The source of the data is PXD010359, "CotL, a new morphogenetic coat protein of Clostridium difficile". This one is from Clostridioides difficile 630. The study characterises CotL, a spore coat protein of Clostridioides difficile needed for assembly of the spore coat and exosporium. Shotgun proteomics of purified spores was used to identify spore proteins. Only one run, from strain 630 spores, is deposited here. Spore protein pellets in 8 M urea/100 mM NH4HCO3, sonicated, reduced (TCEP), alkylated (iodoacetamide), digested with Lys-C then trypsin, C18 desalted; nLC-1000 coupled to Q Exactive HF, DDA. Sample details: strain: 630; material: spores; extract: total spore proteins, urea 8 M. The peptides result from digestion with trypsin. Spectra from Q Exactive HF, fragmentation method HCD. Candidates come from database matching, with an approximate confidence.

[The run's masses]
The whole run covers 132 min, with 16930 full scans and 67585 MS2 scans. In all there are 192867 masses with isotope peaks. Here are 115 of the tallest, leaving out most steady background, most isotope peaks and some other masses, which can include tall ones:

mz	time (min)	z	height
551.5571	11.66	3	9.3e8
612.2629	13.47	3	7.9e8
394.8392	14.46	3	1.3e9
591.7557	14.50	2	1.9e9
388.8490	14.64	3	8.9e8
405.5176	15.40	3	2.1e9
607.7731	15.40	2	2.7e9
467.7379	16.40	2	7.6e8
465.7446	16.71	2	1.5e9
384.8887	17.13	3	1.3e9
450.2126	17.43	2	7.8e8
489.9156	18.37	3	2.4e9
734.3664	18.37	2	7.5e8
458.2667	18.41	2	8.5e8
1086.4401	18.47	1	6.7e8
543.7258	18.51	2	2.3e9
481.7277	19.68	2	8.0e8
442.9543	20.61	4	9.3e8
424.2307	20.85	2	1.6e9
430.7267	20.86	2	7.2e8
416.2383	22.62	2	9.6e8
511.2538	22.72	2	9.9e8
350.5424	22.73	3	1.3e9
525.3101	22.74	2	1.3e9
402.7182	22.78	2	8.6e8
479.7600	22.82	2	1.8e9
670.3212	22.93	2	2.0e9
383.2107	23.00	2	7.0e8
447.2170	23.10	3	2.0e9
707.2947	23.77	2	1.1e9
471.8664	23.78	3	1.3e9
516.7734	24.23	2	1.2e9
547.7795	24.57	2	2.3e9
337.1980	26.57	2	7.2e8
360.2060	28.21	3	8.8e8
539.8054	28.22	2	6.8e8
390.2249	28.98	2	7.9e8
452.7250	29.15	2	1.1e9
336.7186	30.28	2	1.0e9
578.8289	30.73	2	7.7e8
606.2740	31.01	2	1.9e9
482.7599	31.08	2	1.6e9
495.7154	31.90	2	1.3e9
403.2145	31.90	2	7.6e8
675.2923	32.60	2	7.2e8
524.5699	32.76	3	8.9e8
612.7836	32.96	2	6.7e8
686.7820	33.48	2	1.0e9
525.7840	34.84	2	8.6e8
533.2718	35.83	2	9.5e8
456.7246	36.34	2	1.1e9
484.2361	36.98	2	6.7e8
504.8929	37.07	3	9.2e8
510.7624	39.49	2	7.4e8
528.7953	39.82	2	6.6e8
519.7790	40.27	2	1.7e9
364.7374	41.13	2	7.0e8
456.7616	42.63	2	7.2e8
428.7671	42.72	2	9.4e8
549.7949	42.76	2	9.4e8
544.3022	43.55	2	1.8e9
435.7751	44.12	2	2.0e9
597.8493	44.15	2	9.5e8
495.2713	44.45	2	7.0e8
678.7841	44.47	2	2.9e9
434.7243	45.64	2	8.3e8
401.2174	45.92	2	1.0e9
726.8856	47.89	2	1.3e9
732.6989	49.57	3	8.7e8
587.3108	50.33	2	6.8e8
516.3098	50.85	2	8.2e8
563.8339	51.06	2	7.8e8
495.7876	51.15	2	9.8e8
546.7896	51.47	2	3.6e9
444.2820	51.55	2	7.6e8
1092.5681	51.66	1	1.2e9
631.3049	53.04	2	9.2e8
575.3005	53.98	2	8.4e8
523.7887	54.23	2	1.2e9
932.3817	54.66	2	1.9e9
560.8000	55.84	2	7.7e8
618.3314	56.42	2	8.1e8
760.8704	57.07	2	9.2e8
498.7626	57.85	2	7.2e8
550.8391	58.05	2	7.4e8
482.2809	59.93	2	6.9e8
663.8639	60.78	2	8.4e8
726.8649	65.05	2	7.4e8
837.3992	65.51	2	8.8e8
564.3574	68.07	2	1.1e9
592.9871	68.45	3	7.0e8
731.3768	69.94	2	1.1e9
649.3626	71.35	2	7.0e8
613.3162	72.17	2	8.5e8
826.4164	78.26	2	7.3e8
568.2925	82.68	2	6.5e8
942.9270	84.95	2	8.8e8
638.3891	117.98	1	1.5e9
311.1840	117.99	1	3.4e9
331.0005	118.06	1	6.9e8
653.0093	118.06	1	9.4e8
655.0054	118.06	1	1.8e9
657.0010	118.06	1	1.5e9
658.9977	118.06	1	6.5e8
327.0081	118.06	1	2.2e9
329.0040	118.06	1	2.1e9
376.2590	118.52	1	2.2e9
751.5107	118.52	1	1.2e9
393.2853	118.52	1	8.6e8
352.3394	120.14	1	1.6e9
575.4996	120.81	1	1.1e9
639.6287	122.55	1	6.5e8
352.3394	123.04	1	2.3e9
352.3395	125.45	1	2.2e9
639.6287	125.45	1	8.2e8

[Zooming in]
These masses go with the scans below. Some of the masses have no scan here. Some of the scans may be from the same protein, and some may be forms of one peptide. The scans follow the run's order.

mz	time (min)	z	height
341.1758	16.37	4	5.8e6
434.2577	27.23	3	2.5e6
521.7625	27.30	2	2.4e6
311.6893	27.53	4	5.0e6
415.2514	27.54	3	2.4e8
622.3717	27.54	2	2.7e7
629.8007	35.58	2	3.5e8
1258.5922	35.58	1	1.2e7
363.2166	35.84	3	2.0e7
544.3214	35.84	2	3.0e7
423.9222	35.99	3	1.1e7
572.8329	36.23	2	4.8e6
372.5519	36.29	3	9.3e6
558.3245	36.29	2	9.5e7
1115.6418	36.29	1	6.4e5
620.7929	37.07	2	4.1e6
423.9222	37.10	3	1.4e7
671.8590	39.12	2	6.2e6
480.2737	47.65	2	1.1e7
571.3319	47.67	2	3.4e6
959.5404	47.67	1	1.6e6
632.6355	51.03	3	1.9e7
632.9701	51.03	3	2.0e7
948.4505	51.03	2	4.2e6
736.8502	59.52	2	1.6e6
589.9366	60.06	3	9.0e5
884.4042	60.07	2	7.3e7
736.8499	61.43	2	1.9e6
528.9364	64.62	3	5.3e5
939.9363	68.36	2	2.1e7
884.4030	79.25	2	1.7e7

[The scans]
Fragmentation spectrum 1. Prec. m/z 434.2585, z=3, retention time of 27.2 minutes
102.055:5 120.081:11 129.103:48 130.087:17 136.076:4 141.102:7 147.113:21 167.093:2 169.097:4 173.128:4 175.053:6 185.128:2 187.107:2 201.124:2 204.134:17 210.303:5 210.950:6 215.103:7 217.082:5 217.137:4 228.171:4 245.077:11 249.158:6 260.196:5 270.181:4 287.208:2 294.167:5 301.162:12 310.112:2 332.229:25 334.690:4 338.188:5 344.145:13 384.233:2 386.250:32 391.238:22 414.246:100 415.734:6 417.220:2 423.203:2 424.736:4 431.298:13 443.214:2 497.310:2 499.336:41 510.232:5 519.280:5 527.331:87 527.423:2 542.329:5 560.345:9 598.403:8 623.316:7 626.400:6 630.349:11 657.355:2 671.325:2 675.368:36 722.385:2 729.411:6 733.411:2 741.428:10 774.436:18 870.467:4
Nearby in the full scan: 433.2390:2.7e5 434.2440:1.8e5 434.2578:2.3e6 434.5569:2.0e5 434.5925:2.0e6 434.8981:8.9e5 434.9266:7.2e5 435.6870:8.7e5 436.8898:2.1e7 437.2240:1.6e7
Peaks accounted for: 102.055 imm. E | 129.103 y1-H2O+ | 130.087 y1-NH3+ | 147.113 y1+ | 173.128 internal-SL-CO | 187.107 internal-VD-CO | 201.124 internal-SL | 215.103 internal-VD | 217.082 internal-DE-CO | 245.077 internal-DE | 301.162 b3+ | 332.229 y2+ | 338.188 y5++ | 344.145 internal-VDE | 386.250 a4+ | 414.246 b4+ | 431.298 y3+ | 443.214 internal-VDEV | 499.336 a5+ | 527.331 b5+ | 542.329 y4-H2O+ | 560.345 y4+ | 598.403 a6+ | 626.400 b6+ | 657.355 y5-H2O+ | 675.368 y5+ | 741.428 b7+ | 774.436 y6+ | 870.467 b8+
ID: RGSLIVDEVK[+57.0215]K
Estimated confidence: more likely than not
Protein: (R)-2-hydroxyisocaproyl-CoA dehydratase beta subunit (hadC, Q5U923), if the peptide is right

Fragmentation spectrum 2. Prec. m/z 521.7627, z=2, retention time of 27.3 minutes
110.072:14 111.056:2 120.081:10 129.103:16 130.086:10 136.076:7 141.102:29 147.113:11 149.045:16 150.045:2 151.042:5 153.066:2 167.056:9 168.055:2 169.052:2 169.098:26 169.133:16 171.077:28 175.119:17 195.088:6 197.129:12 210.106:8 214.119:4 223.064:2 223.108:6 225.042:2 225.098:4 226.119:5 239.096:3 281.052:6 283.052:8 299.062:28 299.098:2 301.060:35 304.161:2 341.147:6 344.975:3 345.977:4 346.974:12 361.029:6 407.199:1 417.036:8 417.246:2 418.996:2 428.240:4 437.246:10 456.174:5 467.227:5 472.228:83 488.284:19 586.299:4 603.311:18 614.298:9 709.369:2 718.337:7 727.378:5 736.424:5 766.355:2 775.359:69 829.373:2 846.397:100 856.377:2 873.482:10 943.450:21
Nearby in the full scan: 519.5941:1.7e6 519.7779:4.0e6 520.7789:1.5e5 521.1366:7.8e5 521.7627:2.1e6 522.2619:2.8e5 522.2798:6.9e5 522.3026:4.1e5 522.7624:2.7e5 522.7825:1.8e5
Peaks accounted for: 141.102 internal-PA-CO | 169.098 internal-PA | 169.133 a2+ | 175.119 y1+ | 197.129 b2+ | 226.119 internal-PAG | 304.161 y2+ | 341.147 internal-PAGD | 417.246 y3+ | 456.174 internal-PAGDD | 472.228 y9++ | 488.284 y4+ | 603.311 y5+ | 718.337 y6+ | 775.359 y7+ | 829.373 y8-NH3+ | 846.397 y8+ | 943.450 y9+
ID: VPAGDDALER
Estimated confidence: almost certain
Protein: (R)-2-hydroxyisocaproyl-CoA dehydratase beta subunit (hadC, Q5U923)

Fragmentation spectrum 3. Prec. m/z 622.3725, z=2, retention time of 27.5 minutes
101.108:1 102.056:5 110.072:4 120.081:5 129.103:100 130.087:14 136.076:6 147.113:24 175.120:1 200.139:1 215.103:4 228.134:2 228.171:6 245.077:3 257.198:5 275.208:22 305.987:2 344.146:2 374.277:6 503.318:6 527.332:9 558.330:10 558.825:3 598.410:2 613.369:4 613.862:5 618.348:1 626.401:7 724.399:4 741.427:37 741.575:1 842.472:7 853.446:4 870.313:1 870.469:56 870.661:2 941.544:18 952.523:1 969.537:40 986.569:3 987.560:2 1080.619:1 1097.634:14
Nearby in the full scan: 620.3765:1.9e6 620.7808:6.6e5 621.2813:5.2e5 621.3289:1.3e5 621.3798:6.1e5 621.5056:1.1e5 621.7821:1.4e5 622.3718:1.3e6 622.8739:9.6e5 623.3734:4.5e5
Peaks accounted for: 101.108 imm. K | 102.056 imm. E | 129.103 y1-H2O+ | 130.087 y1-NH3+ | 147.113 y1+ | 215.103 internal-VD | 228.171 internal-VK | 245.077 internal-DE | 257.198 y2-H2O+ | 275.208 y2+ | 344.146 internal-VDE | 374.277 y3+ | 503.318 y4+ | 527.332 b5+ | 613.369 p-H2O++ | 613.862 p-NH3++ | 618.348 y5+ | 626.401 b6+ | 724.399 b7-NH3+ | 741.427 b7+ | 842.472 a8+ | 853.446 b8-NH3+ | 870.469 b8+ | 941.544 a9+ | 969.537 b9+ | 1097.634 b10+
ID: RGSLIVDEVKK
Estimated confidence: almost certain
Protein: (R)-2-hydroxyisocaproyl-CoA dehydratase beta subunit (hadC, Q5U923)

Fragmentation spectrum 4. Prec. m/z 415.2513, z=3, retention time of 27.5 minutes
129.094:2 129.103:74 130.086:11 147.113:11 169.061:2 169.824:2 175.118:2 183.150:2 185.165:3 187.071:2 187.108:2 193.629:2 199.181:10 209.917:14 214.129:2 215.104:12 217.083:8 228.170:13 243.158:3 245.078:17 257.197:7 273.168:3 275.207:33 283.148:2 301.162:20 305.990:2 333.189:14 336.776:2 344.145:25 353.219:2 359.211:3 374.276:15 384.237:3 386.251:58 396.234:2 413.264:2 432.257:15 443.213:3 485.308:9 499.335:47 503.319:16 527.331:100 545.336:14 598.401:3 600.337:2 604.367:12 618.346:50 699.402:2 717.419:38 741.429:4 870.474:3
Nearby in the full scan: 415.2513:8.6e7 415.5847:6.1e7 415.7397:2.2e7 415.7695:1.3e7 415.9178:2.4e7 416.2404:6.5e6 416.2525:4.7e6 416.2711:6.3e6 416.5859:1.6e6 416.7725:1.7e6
The same neutral mass as scan 3, at another charge and at about the same time. Recurring here: scan 3's b5+, b7+, b8+, y1+, y2+, y3+, y4+ and y5+.
Peaks accounted for: 129.103 y1-H2O+ | 130.086 y1-NH3+ | 147.113 y1+ | 187.108 internal-VD-CO | 214.129 b2+ | 215.104 internal-VD | 217.083 internal-DE-CO | 228.170 internal-VK | 243.158 y4-H2O++ | 245.078 internal-DE | 257.197 y2-H2O+ | 273.168 a3+ | 275.207 y2+ | 283.148 b3-H2O+ | 301.162 b3+ | 344.145 internal-VDE | 359.211 y6++ | 374.276 y3+ | 396.234 b4-H2O+ | 443.213 internal-VDEV | 485.308 y4-H2O+ | 499.335 a5+ | 503.319 y4+ | 527.331 b5+ | 600.337 y5-H2O+ | 618.346 y5+ | 699.402 y6-H2O+ | 717.419 y6+ | 741.429 b7+ | 870.474 b8+
ID: RGSLIVDEVKK
Estimated confidence: almost certain
Protein: (R)-2-hydroxyisocaproyl-CoA dehydratase beta subunit (hadC, Q5U923)

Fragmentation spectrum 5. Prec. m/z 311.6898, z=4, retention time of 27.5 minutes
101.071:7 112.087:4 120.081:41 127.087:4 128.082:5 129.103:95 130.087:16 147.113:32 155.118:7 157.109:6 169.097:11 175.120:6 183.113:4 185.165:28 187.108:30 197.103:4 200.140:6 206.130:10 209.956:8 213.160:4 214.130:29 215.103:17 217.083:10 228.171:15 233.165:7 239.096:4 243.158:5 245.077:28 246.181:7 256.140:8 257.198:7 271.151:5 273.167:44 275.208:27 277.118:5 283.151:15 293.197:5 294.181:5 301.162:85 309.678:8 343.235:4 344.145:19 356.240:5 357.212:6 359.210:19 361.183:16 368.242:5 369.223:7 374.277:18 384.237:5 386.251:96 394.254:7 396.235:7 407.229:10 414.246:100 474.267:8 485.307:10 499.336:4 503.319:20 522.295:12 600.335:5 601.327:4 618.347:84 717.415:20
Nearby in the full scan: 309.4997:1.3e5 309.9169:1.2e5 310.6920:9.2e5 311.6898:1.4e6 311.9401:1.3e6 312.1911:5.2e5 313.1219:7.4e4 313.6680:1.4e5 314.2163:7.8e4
Same neutral mass as scan 3, at another charge and at about the same time. The peaks in common include that scan's y1+, y2+, y3+, y4+ and y5+.
Peaks accounted for: 112.087 imm. R-NH3 | 129.103 y1-H2O+ | 130.087 y1-NH3+ | 147.113 y1+ | 185.165 internal-IV-CO | 187.108 internal-VD-CO | 197.103 b2-NH3+ | 213.160 internal-IV | 214.130 b2+ | 215.103 internal-VD | 217.083 internal-DE-CO | 228.171 internal-VK | 243.158 y4-H2O++ | 245.077 internal-DE | 257.198 y2-H2O+ | 273.167 a3+ | 275.208 y2+ | 283.151 b3-H2O+ | 301.162 b3+ | 309.678 y5++ | 344.145 internal-VDE | 357.212 internal-EVK | 359.210 y6++ | 374.277 y3+ | 386.251 a4+ | 396.235 b4-H2O+ | 414.246 b4+ | 485.307 y4-H2O+ | 503.319 y4+ | 600.335 y5-H2O+ | 618.347 y5+ | 717.415 y6+
ID: RGSLIVDEVKK
Estimated confidence: almost certain
Protein: (R)-2-hydroxyisocaproyl-CoA dehydratase beta subunit (hadC, Q5U923)

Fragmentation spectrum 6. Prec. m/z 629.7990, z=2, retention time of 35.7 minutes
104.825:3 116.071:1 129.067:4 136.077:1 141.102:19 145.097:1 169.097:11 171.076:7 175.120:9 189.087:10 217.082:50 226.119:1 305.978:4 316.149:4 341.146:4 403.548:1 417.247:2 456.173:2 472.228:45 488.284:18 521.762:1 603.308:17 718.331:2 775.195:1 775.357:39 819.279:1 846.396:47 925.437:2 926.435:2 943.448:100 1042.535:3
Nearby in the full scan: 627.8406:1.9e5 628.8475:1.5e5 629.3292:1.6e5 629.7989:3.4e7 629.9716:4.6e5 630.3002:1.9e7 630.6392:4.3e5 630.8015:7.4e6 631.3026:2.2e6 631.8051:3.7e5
Against scan 2, the neutral mass is about 216.07 Da heavier. Recurring here: scan 2's y3+, y4+, y5+, y6+, y7+, y8+, y9+ and y9++.
Peaks accounted for: 129.067 internal-AG | 141.102 internal-PA-CO | 169.097 internal-PA | 175.120 y1+ | 189.087 a2+ | 217.082 b2+ | 226.119 internal-PAG | 316.149 b3+ | 341.146 internal-PAGD | 417.247 y3+ | 456.173 internal-PAGDD | 472.228 y9++ | 488.284 y4+ | 521.762 y10++ | 603.308 y5+ | 718.331 y6+ | 775.357 y7+ | 846.396 y8+ | 925.437 y9-H2O+ | 926.435 y9-NH3+ | 943.448 y9+
ID: TDVPAGDDALER
Estimated confidence: almost certain
Protein: (R)-2-hydroxyisocaproyl-CoA dehydratase beta subunit (hadC, Q5U923)

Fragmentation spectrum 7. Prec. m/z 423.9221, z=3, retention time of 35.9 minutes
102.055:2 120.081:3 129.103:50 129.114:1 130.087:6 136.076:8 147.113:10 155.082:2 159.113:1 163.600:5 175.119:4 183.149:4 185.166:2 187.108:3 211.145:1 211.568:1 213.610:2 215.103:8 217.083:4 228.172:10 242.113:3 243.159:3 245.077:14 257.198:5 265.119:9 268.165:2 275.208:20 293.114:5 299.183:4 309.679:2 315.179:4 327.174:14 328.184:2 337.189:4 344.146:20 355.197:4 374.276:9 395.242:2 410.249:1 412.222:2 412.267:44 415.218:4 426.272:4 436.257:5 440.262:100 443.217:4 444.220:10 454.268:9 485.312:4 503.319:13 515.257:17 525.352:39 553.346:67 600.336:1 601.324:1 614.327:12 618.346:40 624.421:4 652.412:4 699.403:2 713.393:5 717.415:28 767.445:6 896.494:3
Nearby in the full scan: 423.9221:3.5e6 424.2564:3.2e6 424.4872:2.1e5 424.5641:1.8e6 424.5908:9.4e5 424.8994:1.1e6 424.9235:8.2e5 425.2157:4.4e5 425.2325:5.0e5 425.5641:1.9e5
Compared with scan 4, the neutral mass is about 26.01 Da heavier. The peaks in common include scan 4's y1+, y2+, y3+, y4+, y5+ and y6+. Moved by the same mass: that scan's b3+ to 327.174, b5+ to 553.346, b7+ to 767.445.
Peaks accounted for: 102.055 imm. E | 129.103 y1-H2O+ | 129.114 imm. R | 130.087 y1-NH3+ | 147.113 y1+ | 187.108 internal-VD-CO | 215.103 internal-VD | 217.083 internal-DE-CO | 228.172 internal-VK | 243.159 y4-H2O++ | 245.077 internal-DE | 257.198 y2-H2O+ | 275.208 y2+ | 299.183 a3+ | 309.679 y5++ | 327.174 b3+ | 344.146 internal-VDE | 374.276 y3+ | 412.267 a4+ | 440.262 b4+ | 443.217 internal-VDEV | 485.312 y4-H2O+ | 503.319 y4+ | 525.352 a5+ | 553.346 b5+ | 600.336 y5-H2O+ | 601.324 y5-NH3+ | 618.346 y5+ | 624.421 a6+ | 652.412 b6+ | 699.403 y6-H2O+ | 717.415 y6+ | 767.445 b7+
ID: [+26.0157]-RGSLIVDEVKK
Estimated confidence: more likely than not
Protein: (R)-2-hydroxyisocaproyl-CoA dehydratase beta subunit (hadC, Q5U923), if the peptide is right

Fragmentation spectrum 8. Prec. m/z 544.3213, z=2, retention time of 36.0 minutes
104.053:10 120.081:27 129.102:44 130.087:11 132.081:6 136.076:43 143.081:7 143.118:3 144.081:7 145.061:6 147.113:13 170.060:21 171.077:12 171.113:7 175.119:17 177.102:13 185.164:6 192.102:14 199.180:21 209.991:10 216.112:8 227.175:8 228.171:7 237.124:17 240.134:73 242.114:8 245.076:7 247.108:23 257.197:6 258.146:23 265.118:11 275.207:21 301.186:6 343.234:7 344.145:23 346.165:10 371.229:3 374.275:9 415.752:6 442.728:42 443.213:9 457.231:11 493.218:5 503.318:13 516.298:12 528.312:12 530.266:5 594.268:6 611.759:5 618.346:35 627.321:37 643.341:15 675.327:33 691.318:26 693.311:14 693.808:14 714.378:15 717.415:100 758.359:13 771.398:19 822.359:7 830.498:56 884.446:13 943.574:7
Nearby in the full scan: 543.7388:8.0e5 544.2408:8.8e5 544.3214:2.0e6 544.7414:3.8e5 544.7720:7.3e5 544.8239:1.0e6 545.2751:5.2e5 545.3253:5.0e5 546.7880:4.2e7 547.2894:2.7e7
Compared with scan 5, this peptide measures about 156.10 Da lighter. Recurring here: that scan's y1+, y2+, y3+, y4+, y5+ and y6+. Moved by the same mass: that scan's b3+ to 145.061 (b2+ here), b4+ to 258.146 (b3+ here).
Peaks accounted for: 129.102 y1-H2O+ | 130.087 y1-NH3+ | 145.061 b2+ | 147.113 y1+ | 240.134 b3-H2O+ | 257.197 y2-H2O+ | 258.146 b3+ | 275.207 y2+ | 343.234 a4+ | 344.145 internal-VDE | 371.229 b4+ | 374.275 y3+ | 415.752 y7++ | 443.213 internal-VDEV | 457.231 internal-IVDE | 503.318 y4+ | 618.346 y5+ | 717.415 y6+ | 830.498 y7+ | 943.574 y8+
ID: GSLIVDEVKK
Estimated confidence: almost certain
Protein: (R)-2-hydroxyisocaproyl-CoA dehydratase beta subunit (hadC, Q5U923)

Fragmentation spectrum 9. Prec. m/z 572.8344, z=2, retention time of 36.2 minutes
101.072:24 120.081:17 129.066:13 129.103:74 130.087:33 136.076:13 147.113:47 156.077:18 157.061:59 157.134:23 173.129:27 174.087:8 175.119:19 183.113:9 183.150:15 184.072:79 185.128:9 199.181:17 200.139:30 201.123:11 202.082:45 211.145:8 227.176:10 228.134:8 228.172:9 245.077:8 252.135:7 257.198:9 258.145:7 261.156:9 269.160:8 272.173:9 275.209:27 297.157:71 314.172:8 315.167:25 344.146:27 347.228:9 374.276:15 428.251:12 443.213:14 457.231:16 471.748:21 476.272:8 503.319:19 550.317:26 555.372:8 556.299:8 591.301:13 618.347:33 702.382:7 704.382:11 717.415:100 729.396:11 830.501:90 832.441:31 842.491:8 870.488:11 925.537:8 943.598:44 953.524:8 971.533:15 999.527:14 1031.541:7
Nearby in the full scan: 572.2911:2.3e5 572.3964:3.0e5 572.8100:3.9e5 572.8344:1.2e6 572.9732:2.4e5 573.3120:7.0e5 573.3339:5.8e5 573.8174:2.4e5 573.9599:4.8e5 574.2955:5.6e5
Relative to scan 8, the neutral mass is about 57.03 Da heavier. Shared peaks include scan 8's y1+, y2+, y3+, y4+, y5+, y6+ and y7+. Shifted by that mass: scan 8's b2+ to 202.082, b3+ to 315.167, b4+ to 428.251.
Peaks accounted for: 129.103 y1-H2O+ | 130.087 y1-NH3+ | 147.113 y1+ | 173.129 internal-SL-CO | 174.087 a2+ | 183.113 internal-SL-H2O | 184.072 b2-H2O+ | 199.181 internal-LI-CO | 201.123 internal-SL | 202.082 b2+ | 227.176 internal-LI | 228.172 internal-VK | 245.077 internal-DE | 257.198 y2-H2O+ | 275.209 y2+ | 297.157 b3-H2O+ | 315.167 b3+ | 344.146 internal-VDE | 374.276 y3+ | 428.251 b4+ | 443.213 internal-VDEV | 457.231 internal-IVDE | 503.319 y4+ | 618.347 y5+ | 717.415 y6+ | 830.501 y7+
ID: [+57.0215]-GSLIVDEVKK
Estimated confidence: more likely than not
Protein: (R)-2-hydroxyisocaproyl-CoA dehydratase beta subunit (hadC, Q5U923), if the peptide is right

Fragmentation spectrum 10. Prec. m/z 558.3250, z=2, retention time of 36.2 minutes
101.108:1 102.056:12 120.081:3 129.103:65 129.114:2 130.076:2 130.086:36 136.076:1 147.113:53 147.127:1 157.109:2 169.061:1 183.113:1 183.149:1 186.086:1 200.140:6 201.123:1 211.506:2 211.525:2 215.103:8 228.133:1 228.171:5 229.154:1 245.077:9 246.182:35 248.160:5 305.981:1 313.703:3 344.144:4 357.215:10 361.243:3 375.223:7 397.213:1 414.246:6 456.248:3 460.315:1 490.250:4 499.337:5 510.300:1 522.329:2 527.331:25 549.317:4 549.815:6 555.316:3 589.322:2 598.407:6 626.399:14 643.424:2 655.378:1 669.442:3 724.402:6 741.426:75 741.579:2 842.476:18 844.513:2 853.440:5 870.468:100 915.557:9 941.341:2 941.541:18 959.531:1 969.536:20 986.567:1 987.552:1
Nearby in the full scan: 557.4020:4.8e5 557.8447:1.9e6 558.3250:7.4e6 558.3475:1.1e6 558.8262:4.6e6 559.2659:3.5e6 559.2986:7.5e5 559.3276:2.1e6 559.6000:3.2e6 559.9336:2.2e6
Against scan 5, the neutral mass is about 128.09 Da lighter. Shared peaks include scan 5's b4+ and y1+. Moved by the same mass: that scan's y3+ to 246.182 (y2+ here), y4+ to 375.223 (y3+ here), y5+ to 490.250 (y4+ here), y6+ to 589.322 (y5+ here).
Peaks accounted for: 101.108 imm. K | 102.056 imm. E | 129.103 y1-H2O+ | 129.114 a1+ | 130.086 y1-NH3+ | 147.113 y1+ | 183.113 internal-SL-H2O | 201.123 internal-SL | 215.103 internal-VD | 228.171 y2-H2O+ | 229.154 y2-NH3+ | 245.077 internal-DE | 246.182 y2+ | 313.703 b6++ | 344.144 internal-VDE | 357.215 y3-H2O+ | 375.223 y3+ | 414.246 b4+ | 490.250 y4+ | 499.337 a5+ | 510.300 b5-NH3+ | 527.331 b5+ | 549.317 p-H2O++ | 549.815 p-NH3++ | 589.322 y5+ | 598.407 a6+ | 626.399 b6+ | 724.402 b7-NH3+ | 741.426 b7+ | 842.476 a8+ | 853.440 b8-NH3+ | 870.468 b8+ | 941.541 a9+ | 969.536 b9+
ID: RGSLIVDEVK
Estimated confidence: almost certain
Protein: (R)-2-hydroxyisocaproyl-CoA dehydratase beta subunit (hadC, Q5U923)

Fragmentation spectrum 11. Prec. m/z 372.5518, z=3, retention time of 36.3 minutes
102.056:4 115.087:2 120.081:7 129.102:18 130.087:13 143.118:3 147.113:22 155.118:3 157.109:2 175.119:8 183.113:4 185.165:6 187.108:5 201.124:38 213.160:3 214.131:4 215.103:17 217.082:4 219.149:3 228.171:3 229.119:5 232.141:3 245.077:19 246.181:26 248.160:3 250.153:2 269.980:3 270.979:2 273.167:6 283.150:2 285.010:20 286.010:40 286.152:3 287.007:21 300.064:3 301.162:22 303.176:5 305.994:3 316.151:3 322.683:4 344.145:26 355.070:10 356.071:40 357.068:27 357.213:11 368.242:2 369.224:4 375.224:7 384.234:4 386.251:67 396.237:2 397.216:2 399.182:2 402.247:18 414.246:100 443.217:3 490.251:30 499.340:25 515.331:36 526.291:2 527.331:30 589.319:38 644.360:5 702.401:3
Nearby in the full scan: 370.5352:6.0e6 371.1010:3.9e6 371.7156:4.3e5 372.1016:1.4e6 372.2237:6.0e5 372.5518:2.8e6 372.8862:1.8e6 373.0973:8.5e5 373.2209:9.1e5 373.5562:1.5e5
The same neutral mass as scan 10, at another charge and at about the same time. Recurring here: that scan's b4+, b5+, y1+, y2+, y3+, y4+ and y5+.
Peaks accounted for: 102.056 imm. E | 129.102 y1-H2O+ | 130.087 y1-NH3+ | 147.113 y1+ | 214.131 b2+ | 228.171 y2-H2O+ | 246.181 y2+ | 273.167 a3+ | 283.150 b3-H2O+ | 301.162 b3+ | 344.145 internal-VDE | 357.213 y3-H2O+ | 375.224 y3+ | 386.251 a4+ | 396.237 b4-H2O+ | 397.216 b4-NH3+ | 414.246 b4+ | 443.217 internal-VDEV | 490.251 y4+ | 527.331 b5+ | 589.319 y5+ | 702.401 y6+
ID: RGSLIVDEVK
Estimated confidence: almost certain
Protein: (R)-2-hydroxyisocaproyl-CoA dehydratase beta subunit (hadC, Q5U923)

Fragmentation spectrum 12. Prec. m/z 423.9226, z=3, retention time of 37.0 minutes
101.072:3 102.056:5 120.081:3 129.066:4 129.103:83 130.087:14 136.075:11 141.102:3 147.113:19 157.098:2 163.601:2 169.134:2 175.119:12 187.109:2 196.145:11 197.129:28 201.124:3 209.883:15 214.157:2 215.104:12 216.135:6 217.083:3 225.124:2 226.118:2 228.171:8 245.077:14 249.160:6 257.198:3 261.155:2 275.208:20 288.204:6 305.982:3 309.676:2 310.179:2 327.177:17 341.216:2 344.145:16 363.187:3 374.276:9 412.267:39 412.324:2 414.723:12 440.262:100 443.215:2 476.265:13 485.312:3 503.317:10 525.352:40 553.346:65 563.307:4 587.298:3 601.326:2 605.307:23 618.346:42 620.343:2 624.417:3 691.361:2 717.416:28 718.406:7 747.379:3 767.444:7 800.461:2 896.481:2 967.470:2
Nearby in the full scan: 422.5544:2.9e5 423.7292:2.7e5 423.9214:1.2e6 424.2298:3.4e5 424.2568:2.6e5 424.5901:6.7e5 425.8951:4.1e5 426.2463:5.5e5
Against scan 4, the neutral mass is about 26.01 Da heavier. The peaks in common include scan 4's y1+, y2+, y3+, y4+, y5+ and y6+. Shifted by that mass: that scan's b3+ to 327.177, b5+ to 553.346, b7+ to 767.444, b8+ to 896.481.
Peaks accounted for: 102.056 imm. E | 129.103 y1-H2O+ | 130.087 y1-NH3+ | 147.113 y1+ | 187.109 internal-VD-CO | 201.124 internal-SL | 215.104 internal-VD | 217.083 internal-DE-CO | 228.171 internal-VK | 245.077 internal-DE | 257.198 y2-H2O+ | 275.208 y2+ | 309.676 y5++ | 327.177 b3+ | 344.145 internal-VDE | 374.276 y3+ | 412.267 a4+ | 440.262 b4+ | 443.215 internal-VDEV | 485.312 y4-H2O+ | 503.317 y4+ | 525.352 a5+ | 553.346 b5+ | 601.326 y5-NH3+ | 618.346 y5+ | 717.416 y6+ | 767.444 b7+ | 896.481 b8+
ID: [+26.0157]-RGSLIVDEVKK
Estimated confidence: more likely than not
Protein: (R)-2-hydroxyisocaproyl-CoA dehydratase beta subunit (hadC, Q5U923), if the peptide is right

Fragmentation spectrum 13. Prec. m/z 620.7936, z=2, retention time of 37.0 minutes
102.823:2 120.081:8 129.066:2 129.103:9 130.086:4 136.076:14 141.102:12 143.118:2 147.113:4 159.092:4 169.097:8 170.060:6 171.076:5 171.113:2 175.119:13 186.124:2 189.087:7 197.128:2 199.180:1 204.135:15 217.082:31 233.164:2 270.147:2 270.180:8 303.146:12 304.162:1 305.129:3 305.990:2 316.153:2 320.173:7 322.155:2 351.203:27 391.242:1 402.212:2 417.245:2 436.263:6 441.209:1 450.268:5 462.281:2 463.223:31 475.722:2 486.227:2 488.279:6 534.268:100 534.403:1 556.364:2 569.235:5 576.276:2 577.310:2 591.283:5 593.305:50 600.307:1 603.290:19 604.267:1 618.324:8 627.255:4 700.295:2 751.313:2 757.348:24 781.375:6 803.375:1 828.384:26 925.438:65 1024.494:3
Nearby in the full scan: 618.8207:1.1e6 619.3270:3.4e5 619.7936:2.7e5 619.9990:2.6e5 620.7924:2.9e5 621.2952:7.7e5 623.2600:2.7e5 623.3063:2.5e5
Peaks accounted for: 175.119 y1+ | 189.087 a2+ | 217.082 b2+ | 304.162 y2+ | 316.153 b3+ | 417.245 y3+ | 463.223 y9++ | 488.279 y4+ | 757.348 y7+ | 828.384 y8+ | 925.438 y9+
ID: TDVPAGD[-18.0106]DALER
Estimated confidence: about even
Alternative assignments: TDVPAGDD[-18.0106]ALER (about even)
These differ only in where the modification sits.
Protein: (R)-2-hydroxyisocaproyl-CoA dehydratase beta subunit (hadC, Q5U923)

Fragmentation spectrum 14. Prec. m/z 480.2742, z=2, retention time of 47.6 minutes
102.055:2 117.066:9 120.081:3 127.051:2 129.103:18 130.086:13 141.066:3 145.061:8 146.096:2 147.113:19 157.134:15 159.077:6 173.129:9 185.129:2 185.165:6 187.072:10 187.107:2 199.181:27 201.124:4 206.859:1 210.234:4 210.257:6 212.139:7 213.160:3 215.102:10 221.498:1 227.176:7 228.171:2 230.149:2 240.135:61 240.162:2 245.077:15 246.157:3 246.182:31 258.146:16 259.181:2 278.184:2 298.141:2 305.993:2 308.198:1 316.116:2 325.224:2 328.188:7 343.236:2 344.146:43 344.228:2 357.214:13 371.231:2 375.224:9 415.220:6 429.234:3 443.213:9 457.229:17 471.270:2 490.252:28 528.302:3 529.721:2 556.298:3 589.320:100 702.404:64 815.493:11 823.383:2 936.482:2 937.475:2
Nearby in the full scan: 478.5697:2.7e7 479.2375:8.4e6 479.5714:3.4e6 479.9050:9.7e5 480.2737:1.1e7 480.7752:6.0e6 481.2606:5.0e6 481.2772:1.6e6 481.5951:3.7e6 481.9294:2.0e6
Against scan 8, this peptide measures about 128.09 Da lighter. The peaks in common include that scan's b2+, b3+, b4+ and y1+. Moved by the same mass: that scan's y3+ to 246.182 (y2+ here), y4+ to 375.224 (y3+ here), y5+ to 490.252 (y4+ here), y6+ to 589.320 (y5+ here), y7+ to 702.404 (y6+ here).
Peaks accounted for: 102.055 imm. E | 117.066 a2+ | 127.051 b2-H2O+ | 129.103 y1-H2O+ | 130.086 y1-NH3+ | 145.061 b2+ | 147.113 y1+ | 173.129 internal-SL-CO | 185.165 internal-IV-CO | 187.107 internal-VD-CO | 199.181 internal-LI-CO | 201.124 internal-SL | 213.160 internal-IV | 215.102 internal-VD | 227.176 internal-LI | 228.171 y2-H2O+ | 230.149 a3+ | 240.135 b3-H2O+ | 245.077 internal-DE | 246.182 y2+ | 258.146 b3+ | 328.188 internal-IVD | 343.236 a4+ | 344.146 internal-VDE | 357.214 y3-H2O+ | 371.231 b4+ | 375.224 y3+ | 443.213 internal-VDEV | 457.229 internal-IVDE | 471.270 p-H2O++ | 490.252 y4+ | 589.320 y5+ | 702.404 y6+ | 815.493 y7+
ID: GSLIVDEVK
Estimated confidence: almost certain
Protein: (R)-2-hydroxyisocaproyl-CoA dehydratase beta subunit (hadC, Q5U923)

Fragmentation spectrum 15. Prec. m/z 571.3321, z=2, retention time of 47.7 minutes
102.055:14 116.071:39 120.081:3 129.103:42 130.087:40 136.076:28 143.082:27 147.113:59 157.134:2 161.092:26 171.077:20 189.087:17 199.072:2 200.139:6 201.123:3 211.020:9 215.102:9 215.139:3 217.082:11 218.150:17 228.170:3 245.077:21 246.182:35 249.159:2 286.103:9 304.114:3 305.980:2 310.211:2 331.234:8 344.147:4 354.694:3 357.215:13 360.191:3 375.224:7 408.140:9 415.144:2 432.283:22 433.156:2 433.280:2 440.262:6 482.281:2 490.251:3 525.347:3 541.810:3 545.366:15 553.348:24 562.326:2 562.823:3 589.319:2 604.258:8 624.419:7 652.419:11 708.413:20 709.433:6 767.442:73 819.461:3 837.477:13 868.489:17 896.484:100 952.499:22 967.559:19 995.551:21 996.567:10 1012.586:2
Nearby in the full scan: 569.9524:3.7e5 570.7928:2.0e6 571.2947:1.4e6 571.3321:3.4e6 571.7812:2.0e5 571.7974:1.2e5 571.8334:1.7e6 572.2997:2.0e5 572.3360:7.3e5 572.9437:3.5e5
Peaks accounted for: 102.055 imm. E | 129.103 y1-H2O+ | 130.087 y1-NH3+ | 147.113 y1+ | 201.123 internal-SL | 215.102 internal-VD | 217.082 internal-DE-CO | 228.170 y2-H2O+ | 245.077 internal-DE | 246.182 y2+ | 344.147 internal-VDE | 357.215 y3-H2O+ | 375.224 y3+ | 440.262 b4+ | 490.251 y4+ | 553.348 b5+ | 562.326 p-H2O++ | 562.823 p-NH3++ | 589.319 y5+ | 624.419 a6+ | 652.419 b6+ | 767.442 b7+ | 868.489 a8+ | 896.484 b8+ | 967.559 a9+ | 995.551 b9+
ID: [+26.0157]-RGSLIVDEVK
Estimated confidence: about even
Protein: (R)-2-hydroxyisocaproyl-CoA dehydratase beta subunit (hadC, Q5U923), if the peptide is right

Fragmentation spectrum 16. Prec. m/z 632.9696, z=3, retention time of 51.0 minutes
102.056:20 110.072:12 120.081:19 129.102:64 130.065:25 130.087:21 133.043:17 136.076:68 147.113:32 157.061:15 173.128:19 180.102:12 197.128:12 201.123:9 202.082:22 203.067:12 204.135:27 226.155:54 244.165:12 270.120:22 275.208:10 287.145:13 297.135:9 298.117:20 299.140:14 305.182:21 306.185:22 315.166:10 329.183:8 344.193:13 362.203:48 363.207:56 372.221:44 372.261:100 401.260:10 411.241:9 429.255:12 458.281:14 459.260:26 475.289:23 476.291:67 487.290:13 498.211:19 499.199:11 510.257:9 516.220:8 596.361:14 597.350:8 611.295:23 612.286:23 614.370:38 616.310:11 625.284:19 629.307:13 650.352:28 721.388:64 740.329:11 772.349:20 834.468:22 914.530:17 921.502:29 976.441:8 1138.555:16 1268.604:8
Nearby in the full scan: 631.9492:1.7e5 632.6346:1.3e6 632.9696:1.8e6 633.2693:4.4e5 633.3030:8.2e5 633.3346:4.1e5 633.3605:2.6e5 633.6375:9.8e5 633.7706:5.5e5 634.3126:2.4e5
Peaks accounted for: 102.056 imm. E | 129.102 y1-H2O+ | 130.087 y1-NH3+ | 133.043 imm. C(cam) | 136.076 imm. Y | 147.113 y1+ | 275.208 y2+ | 297.135 b2-H2O+ | 298.117 b2-NH3+ | 315.166 internal-SNI | 372.261 y3+ | 487.290 y4+ | 498.211 b4-H2O+ | 499.199 b4-NH3+ | 516.220 b4+ | 611.295 b5-H2O+ | 629.307 b5+ | 650.352 y5+ | 721.388 y6+ | 740.329 b6-H2O+ | 834.468 y7+ | 921.502 y8+ | 1138.555 y10+
ID: QWSNIEGC[+57.0215]SLAYDPKK at M+1
Estimated confidence: almost certain
Protein: (R)-2-hydroxyisocaproyl-CoA dehydratase beta subunit (hadC, Q5U923)

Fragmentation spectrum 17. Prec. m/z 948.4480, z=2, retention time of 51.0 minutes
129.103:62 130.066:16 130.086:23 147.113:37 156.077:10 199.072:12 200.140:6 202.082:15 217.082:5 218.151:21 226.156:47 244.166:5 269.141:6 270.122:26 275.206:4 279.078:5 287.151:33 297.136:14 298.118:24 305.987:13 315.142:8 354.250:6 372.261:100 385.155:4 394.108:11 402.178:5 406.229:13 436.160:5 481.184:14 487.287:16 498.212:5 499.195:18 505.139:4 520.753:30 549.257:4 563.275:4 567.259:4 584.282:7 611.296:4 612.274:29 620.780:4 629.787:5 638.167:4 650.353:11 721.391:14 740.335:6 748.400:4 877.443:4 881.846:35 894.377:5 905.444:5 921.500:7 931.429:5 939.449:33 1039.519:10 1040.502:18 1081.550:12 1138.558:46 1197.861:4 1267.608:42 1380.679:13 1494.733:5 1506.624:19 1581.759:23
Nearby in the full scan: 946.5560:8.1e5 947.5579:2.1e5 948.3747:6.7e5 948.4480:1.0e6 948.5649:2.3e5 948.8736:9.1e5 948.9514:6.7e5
Peaks accounted for: 129.103 y1-H2O+ | 130.086 y1-NH3+ | 147.113 y1+ | 202.082 internal-SN | 226.156 internal-PK | 275.206 y2+ | 287.151 a2+ | 297.136 b2-H2O+ | 298.118 b2-NH3+ | 315.142 b2+ | 354.250 y3-H2O+ | 372.261 y3+ | 385.155 b3-NH3+ | 402.178 b3+ | 487.287 y4+ | 498.212 b4-H2O+ | 499.195 b4-NH3+ | 611.296 b5-H2O+ | 612.274 b5-NH3+ | 650.353 y5+ | 721.391 y6+ | 740.335 b6-H2O+ | 921.500 y8+ | 939.449 p-H2O++ | 1081.550 y9+ | 1138.558 y10+ | 1267.608 y11+ | 1380.679 y12+ | 1494.733 y13+ | 1506.624 b13-H2O+ | 1581.759 y14+
ID: QWSNIEGC[+57.0215]SLAYDPKK
Estimated confidence: almost certain
Protein: (R)-2-hydroxyisocaproyl-CoA dehydratase beta subunit (hadC, Q5U923)

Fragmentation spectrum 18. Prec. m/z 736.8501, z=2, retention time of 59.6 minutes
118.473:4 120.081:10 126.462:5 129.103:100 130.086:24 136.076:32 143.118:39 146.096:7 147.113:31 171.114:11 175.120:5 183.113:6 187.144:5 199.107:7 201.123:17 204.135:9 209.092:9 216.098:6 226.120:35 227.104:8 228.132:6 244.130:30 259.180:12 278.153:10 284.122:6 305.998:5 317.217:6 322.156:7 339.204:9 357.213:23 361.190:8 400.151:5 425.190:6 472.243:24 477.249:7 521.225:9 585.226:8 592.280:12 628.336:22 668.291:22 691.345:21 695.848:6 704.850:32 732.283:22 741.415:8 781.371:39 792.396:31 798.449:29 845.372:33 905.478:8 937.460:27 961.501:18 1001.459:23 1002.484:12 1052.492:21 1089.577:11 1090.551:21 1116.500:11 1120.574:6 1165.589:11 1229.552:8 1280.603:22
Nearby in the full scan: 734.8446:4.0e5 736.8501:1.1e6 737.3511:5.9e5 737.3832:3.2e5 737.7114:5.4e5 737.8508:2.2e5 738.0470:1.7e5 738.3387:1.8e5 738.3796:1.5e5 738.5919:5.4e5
Peaks accounted for: 120.081 imm. F | 129.103 y1-H2O+ | 130.086 y1-NH3+ | 147.113 y1+ | 226.120 b2-H2O+ | 227.104 b2-NH3+ | 244.130 b2+ | 278.153 y2+ | 339.204 b3-H2O+ | 357.213 b3+ | 361.190 y3-CH4SO+ | 425.190 y3+ | 472.243 b4+ | 521.225 y4-CH4SO+ | 585.226 y4+ | 628.336 b6+ | 668.291 y5-CH4SO+ | 704.850 p-CH4SO++ | 732.283 y5+ | 741.415 b7+ | 781.371 y6-CH4SO+ | 845.372 y6+ | 937.460 y8-CH4SO+ | 1001.459 y8+ | 1052.492 y9-CH4SO+ | 1116.500 y9+ | 1229.552 y10+ | 1280.603 y11-CH4SO+
ID: KDIDGVIFC[+57.0215]M[+15.9949]MK
Estimated confidence: highly likely
Alternative assignments: KDIDGVIFC[+57.0215]MM[+15.9949]K (less likely)
These differ only in where the modification sits.
Protein: (R)-2-hydroxyisocaproyl-CoA dehydratase beta subunit (hadC, Q5U923)

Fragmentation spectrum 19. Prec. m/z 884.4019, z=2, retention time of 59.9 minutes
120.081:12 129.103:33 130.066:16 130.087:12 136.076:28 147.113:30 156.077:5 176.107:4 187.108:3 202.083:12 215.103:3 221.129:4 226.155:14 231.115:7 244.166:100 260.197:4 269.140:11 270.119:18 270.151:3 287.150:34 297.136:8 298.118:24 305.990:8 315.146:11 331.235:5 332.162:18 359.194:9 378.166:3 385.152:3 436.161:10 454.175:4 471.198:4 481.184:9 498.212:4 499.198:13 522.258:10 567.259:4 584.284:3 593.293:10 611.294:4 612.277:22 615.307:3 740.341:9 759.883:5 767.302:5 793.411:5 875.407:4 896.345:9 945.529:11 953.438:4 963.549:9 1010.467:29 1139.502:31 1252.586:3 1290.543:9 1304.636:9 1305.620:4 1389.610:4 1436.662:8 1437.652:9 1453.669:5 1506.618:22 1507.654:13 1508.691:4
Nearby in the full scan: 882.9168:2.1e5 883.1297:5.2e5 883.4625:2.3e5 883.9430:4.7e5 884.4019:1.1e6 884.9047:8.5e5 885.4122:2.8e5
Relative to scan 17, the neutral mass is about 128.09 Da lighter. Shared peaks include scan 17's b2+ and y1+. Moved by the same mass: that scan's y3+ to 244.166 (y2+ here), y4+ to 359.194 (y3+ here), y5+ to 522.258 (y4+ here), y6+ to 593.293 (y5+ here), y8+ to 793.411 (y7+ here).
Peaks accounted for: 129.103 y1-H2O+ | 130.087 y1-NH3+ | 136.076 imm. Y | 147.113 y1+ | 202.083 internal-SN | 226.155 y2-H2O+ | 244.166 y2+ | 287.150 a2+ | 297.136 b2-H2O+ | 298.118 b2-NH3+ | 315.146 b2+ | 359.194 y3+ | 385.152 b3-NH3+ | 498.212 b4-H2O+ | 499.198 b4-NH3+ | 522.258 y4+ | 593.293 y5+ | 611.294 b5-H2O+ | 612.277 b5-NH3+ | 740.341 b6-H2O+ | 793.411 y7+ | 875.407 p-H2O++ | 953.438 y8+ | 1010.467 y9+ | 1139.502 y10+ | 1252.586 y11+ | 1453.669 y13+ | 1506.618 b13-H2O+
ID: QWSNIEGC[+57.0215]SLAYDPK
Estimated confidence: almost certain
Protein: (R)-2-hydroxyisocaproyl-CoA dehydratase beta subunit (hadC, Q5U923)

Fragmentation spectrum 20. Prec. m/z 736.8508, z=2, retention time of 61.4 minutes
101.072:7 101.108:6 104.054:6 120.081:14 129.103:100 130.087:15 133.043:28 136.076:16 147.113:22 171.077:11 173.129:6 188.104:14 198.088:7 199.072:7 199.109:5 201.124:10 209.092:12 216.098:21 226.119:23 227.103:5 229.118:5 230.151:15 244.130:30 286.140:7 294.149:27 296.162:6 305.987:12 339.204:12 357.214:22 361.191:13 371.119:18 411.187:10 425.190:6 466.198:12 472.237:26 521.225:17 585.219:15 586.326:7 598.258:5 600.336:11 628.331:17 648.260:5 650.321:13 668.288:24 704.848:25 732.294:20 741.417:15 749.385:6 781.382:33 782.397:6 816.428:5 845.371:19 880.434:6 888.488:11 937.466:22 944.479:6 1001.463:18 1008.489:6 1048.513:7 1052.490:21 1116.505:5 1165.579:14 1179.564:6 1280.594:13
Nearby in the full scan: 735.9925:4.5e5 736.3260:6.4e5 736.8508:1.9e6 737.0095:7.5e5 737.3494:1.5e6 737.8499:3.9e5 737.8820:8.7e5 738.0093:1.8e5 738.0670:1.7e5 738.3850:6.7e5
The same precursor as scan 18, but 2 min later. A modification may sit on another residue here, which would move the fragments between the two sites. Recurring here: that scan's b7+, y1+, y3+, y4+, y5+, y6+, y8+ and y9+.
Peaks accounted for: 101.108 a1+ | 104.054 imm. M | 120.081 imm. F | 129.103 y1-H2O+ | 130.087 y1-NH3+ | 133.043 imm. C(cam) | 147.113 y1+ | 226.119 b2-H2O+ | 227.103 b2-NH3+ | 230.151 y2-CH4SO+ | 244.130 b2+ | 286.140 internal-IDG | 294.149 y2+ | 339.204 b3-H2O+ | 357.214 b3+ | 361.191 y3-CH4SO+ | 425.190 y3+ | 472.237 b4+ | 521.225 y4-CH4SO+ | 585.219 y4+ | 600.336 a6+ | 628.331 b6+ | 668.288 y5-CH4SO+ | 732.294 y5+ | 741.417 b7+ | 845.371 y6+ | 888.488 b8+ | 937.466 y8-CH4SO+ | 1001.463 y8+ | 1048.513 b9+ | 1052.490 y9-CH4SO+ | 1116.505 y9+ | 1165.579 y10-CH4SO+ | 1179.564 b10+
ID: KDIDGVIFC[+57.0215]MM[+15.9949]K
Estimated confidence: almost certain
Protein: (R)-2-hydroxyisocaproyl-CoA dehydratase beta subunit (hadC, Q5U923)

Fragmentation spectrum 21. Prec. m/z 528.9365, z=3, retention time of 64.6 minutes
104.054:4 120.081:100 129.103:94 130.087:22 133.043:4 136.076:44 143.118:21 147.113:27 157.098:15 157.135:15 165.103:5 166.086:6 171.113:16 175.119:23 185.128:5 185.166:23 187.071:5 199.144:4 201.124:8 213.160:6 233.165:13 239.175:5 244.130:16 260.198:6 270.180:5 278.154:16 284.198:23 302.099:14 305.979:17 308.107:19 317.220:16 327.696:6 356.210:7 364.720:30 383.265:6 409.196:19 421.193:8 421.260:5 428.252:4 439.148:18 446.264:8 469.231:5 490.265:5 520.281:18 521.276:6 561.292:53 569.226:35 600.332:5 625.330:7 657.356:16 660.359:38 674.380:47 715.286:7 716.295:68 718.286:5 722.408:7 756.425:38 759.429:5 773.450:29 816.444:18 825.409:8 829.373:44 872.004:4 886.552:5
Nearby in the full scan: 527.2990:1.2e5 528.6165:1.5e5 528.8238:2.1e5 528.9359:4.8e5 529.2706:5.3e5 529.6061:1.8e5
Peaks accounted for: 104.054 imm. M | 120.081 imm. F | 129.103 b2++ | 130.087 y1-NH3+ | 133.043 imm. C(cam) | 147.113 y1+ | 157.098 internal-GV | 185.166 internal-VI-CO | 213.160 internal-VI | 270.180 internal-GVI | 278.154 y2+ | 308.107 internal-FC[+57.0215] | 409.196 y3+ | 421.193 internal-IFC[+57.0215] | 439.148 internal-FC[+57.0215]M | 569.226 y4+ | 600.332 b5+ | 657.356 b6+ | 716.295 y5+ | 756.425 b7+ | 829.373 y6+
ID: KKDIDGVIFC[+57.0215]MMK
Estimated confidence: almost certain
Protein: (R)-2-hydroxyisocaproyl-CoA dehydratase beta subunit (hadC, Q5U923)
Likely co-fragmented peptide: KDIYFTGVVDEGLK/3 at m/z 528.62, with 244.130 b2+ | 260.198 y2+ | 317.220 y3+ | 446.264 y4+ | 520.281 b4+ | 561.292 y5+ | 660.359 y6+ | 759.429 y7+ | 816.444 y8+

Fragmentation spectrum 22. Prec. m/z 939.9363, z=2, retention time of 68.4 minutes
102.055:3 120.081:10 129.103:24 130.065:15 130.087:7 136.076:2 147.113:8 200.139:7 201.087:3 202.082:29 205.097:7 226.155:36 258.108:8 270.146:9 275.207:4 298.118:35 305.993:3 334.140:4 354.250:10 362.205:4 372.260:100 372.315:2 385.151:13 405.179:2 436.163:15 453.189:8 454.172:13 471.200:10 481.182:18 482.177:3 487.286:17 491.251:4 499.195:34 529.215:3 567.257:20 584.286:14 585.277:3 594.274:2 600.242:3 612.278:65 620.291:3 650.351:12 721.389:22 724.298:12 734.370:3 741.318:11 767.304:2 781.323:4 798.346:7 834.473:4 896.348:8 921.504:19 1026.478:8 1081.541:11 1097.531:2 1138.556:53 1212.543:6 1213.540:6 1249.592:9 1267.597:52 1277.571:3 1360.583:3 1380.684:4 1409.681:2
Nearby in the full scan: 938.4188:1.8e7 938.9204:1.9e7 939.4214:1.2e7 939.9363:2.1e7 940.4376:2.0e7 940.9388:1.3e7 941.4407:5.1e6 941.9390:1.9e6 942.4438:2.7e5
Compared with scan 17, the neutral mass is about 17.02 Da lighter. Recurring here: that scan's y4+, y5+, y6+, y8+, y9+, y10+, y11+ and y12+. Moved by the same mass: scan 17's b2+ to 298.118, b3+ to 385.151.
Peaks accounted for: 102.055 imm. E | 129.103 y1-H2O+ | 130.087 y1-NH3+ | 136.076 imm. Y | 147.113 y1+ | 202.082 internal-SN | 226.155 internal-PK | 275.207 y2+ | 298.118 b2+ | 354.250 y3-H2O+ | 372.260 y3+ | 385.151 b3+ | 471.200 a4+ | 481.182 b4-H2O+ | 487.286 y4+ | 499.195 b4+ | 584.286 a5+ | 612.278 b5+ | 650.351 y5+ | 721.389 y6+ | 724.298 b6-NH3+ | 741.318 b6+ | 781.323 b7-NH3+ | 798.346 b7+ | 834.473 y7+ | 921.504 y8+ | 1081.541 y9+ | 1138.556 y10+ | 1249.592 y11-H2O+ | 1267.597 y11+ | 1380.684 y12+
ID: [-17.0265]-QWSNIEGC[+57.0215]SLAYDPKK
Estimated confidence: almost certain
Protein: (R)-2-hydroxyisocaproyl-CoA dehydratase beta subunit (hadC, Q5U923)
Likely co-fragmented peptide: FGEALM[+15.9949]DAYELEESQK/2 at m/z 938.42, with 205.097 b2+ | 334.140 b3+ | 362.205 y3+ | 405.179 b4+ | 620.291 y5+

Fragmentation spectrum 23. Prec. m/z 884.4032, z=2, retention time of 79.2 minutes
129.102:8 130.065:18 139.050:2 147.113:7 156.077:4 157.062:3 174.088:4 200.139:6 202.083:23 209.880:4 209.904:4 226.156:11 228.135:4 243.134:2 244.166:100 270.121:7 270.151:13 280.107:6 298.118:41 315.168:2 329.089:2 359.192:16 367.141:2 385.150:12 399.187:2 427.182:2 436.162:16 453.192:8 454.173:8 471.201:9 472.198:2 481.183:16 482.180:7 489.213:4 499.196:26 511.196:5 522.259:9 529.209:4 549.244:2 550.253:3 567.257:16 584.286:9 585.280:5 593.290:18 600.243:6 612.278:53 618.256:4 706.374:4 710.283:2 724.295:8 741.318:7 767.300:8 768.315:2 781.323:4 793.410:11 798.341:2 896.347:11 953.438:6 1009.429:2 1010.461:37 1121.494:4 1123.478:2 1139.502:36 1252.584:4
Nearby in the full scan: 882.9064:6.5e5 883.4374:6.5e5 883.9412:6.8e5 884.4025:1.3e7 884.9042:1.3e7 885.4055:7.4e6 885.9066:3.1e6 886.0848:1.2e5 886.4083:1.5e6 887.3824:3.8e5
Same precursor as scan 19, but 19 min later. The peaks in common include that scan's y3+, y4+, y5+, y7+, y8+, y9+, y10+ and y11+.
Peaks accounted for: 129.102 y1-H2O+ | 147.113 y1+ | 174.088 internal-SN-CO | 200.139 internal-NI-CO | 202.083 internal-SN | 226.156 y2-H2O+ | 228.135 internal-NI | 243.134 internal-IE | 244.166 y2+ | 298.118 b2-NH3+ | 315.168 internal-SNI | 359.192 y3+ | 385.150 b3-NH3+ | 499.196 b4-NH3+ | 522.259 y4+ | 593.290 y5+ | 612.278 b5-NH3+ | 706.374 y6+ | 741.318 b6-NH3+ | 793.410 y7+ | 798.341 b7-NH3+ | 953.438 y8+ | 1010.461 y9+ | 1121.494 y10-H2O+ | 1139.502 y10+ | 1252.584 y11+
ID: QWSNIEGC[+57.0215]SLAYDPK
Estimated confidence: almost certain
Protein: (R)-2-hydroxyisocaproyl-CoA dehydratase beta subunit (hadC, Q5U923)

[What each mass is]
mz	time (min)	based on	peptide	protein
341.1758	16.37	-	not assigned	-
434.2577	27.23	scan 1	RGSLIVDEVK[+57.0215]K (uncertain)	hadC, if the peptide is right
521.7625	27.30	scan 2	VPAGDDALER	hadC
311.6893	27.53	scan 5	RGSLIVDEVKK	hadC
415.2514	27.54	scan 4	RGSLIVDEVKK	hadC
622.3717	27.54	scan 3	RGSLIVDEVKK	hadC
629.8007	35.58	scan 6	TDVPAGDDALER	hadC
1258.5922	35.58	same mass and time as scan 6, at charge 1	TDVPAGDDALER	hadC
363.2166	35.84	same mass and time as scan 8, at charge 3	GSLIVDEVKK	hadC
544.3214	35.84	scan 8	GSLIVDEVKK	hadC
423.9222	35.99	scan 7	[+26.0157]-RGSLIVDEVKK (uncertain)	hadC, if the peptide is right
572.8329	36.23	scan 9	[+57.0215]-GSLIVDEVKK (uncertain)	hadC, if the peptide is right
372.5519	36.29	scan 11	RGSLIVDEVK	hadC
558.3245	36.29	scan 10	RGSLIVDEVK	hadC
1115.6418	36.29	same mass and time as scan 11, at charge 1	RGSLIVDEVK	hadC
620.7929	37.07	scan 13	TDVPAGD[-18.0106]DALER (site uncertain)	hadC
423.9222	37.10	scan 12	[+26.0157]-RGSLIVDEVKK (uncertain)	hadC, if the peptide is right
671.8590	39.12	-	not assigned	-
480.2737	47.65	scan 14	GSLIVDEVK	hadC
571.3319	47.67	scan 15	[+26.0157]-RGSLIVDEVK (only a guess)	hadC, if the peptide is right
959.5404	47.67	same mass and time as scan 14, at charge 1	GSLIVDEVK	hadC
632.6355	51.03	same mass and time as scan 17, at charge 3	QWSNIEGC[+57.0215]SLAYDPKK	hadC
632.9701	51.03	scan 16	QWSNIEGC[+57.0215]SLAYDPKK at M+1	hadC
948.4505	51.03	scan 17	QWSNIEGC[+57.0215]SLAYDPKK	hadC
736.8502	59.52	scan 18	KDIDGVIFC[+57.0215]M[+15.9949]MK (site uncertain)	hadC
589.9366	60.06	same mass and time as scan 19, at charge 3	QWSNIEGC[+57.0215]SLAYDPK	hadC
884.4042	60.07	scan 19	QWSNIEGC[+57.0215]SLAYDPK	hadC
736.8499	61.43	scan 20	KDIDGVIFC[+57.0215]MM[+15.9949]K	hadC
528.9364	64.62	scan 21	KKDIDGVIFC[+57.0215]MMK	hadC
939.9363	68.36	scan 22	[-17.0265]-QWSNIEGC[+57.0215]SLAYDPKK	hadC
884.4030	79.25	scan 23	QWSNIEGC[+57.0215]SLAYDPK	hadC

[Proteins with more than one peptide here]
- Scans 2, 3, 4, 5, 6, 8, 10, 11, 13, 14, 16, 17, 18, 19, 20, 21, 22 and 23: 10 peptides of (R)-2-hydroxyisocaproyl-CoA dehydratase beta subunit (hadC, Q5U923). These scans cover residues 269-280, 284-299 and 301-323 of its 375 residues. Scans 1, 7, 9, 12 and 15 may belong here too.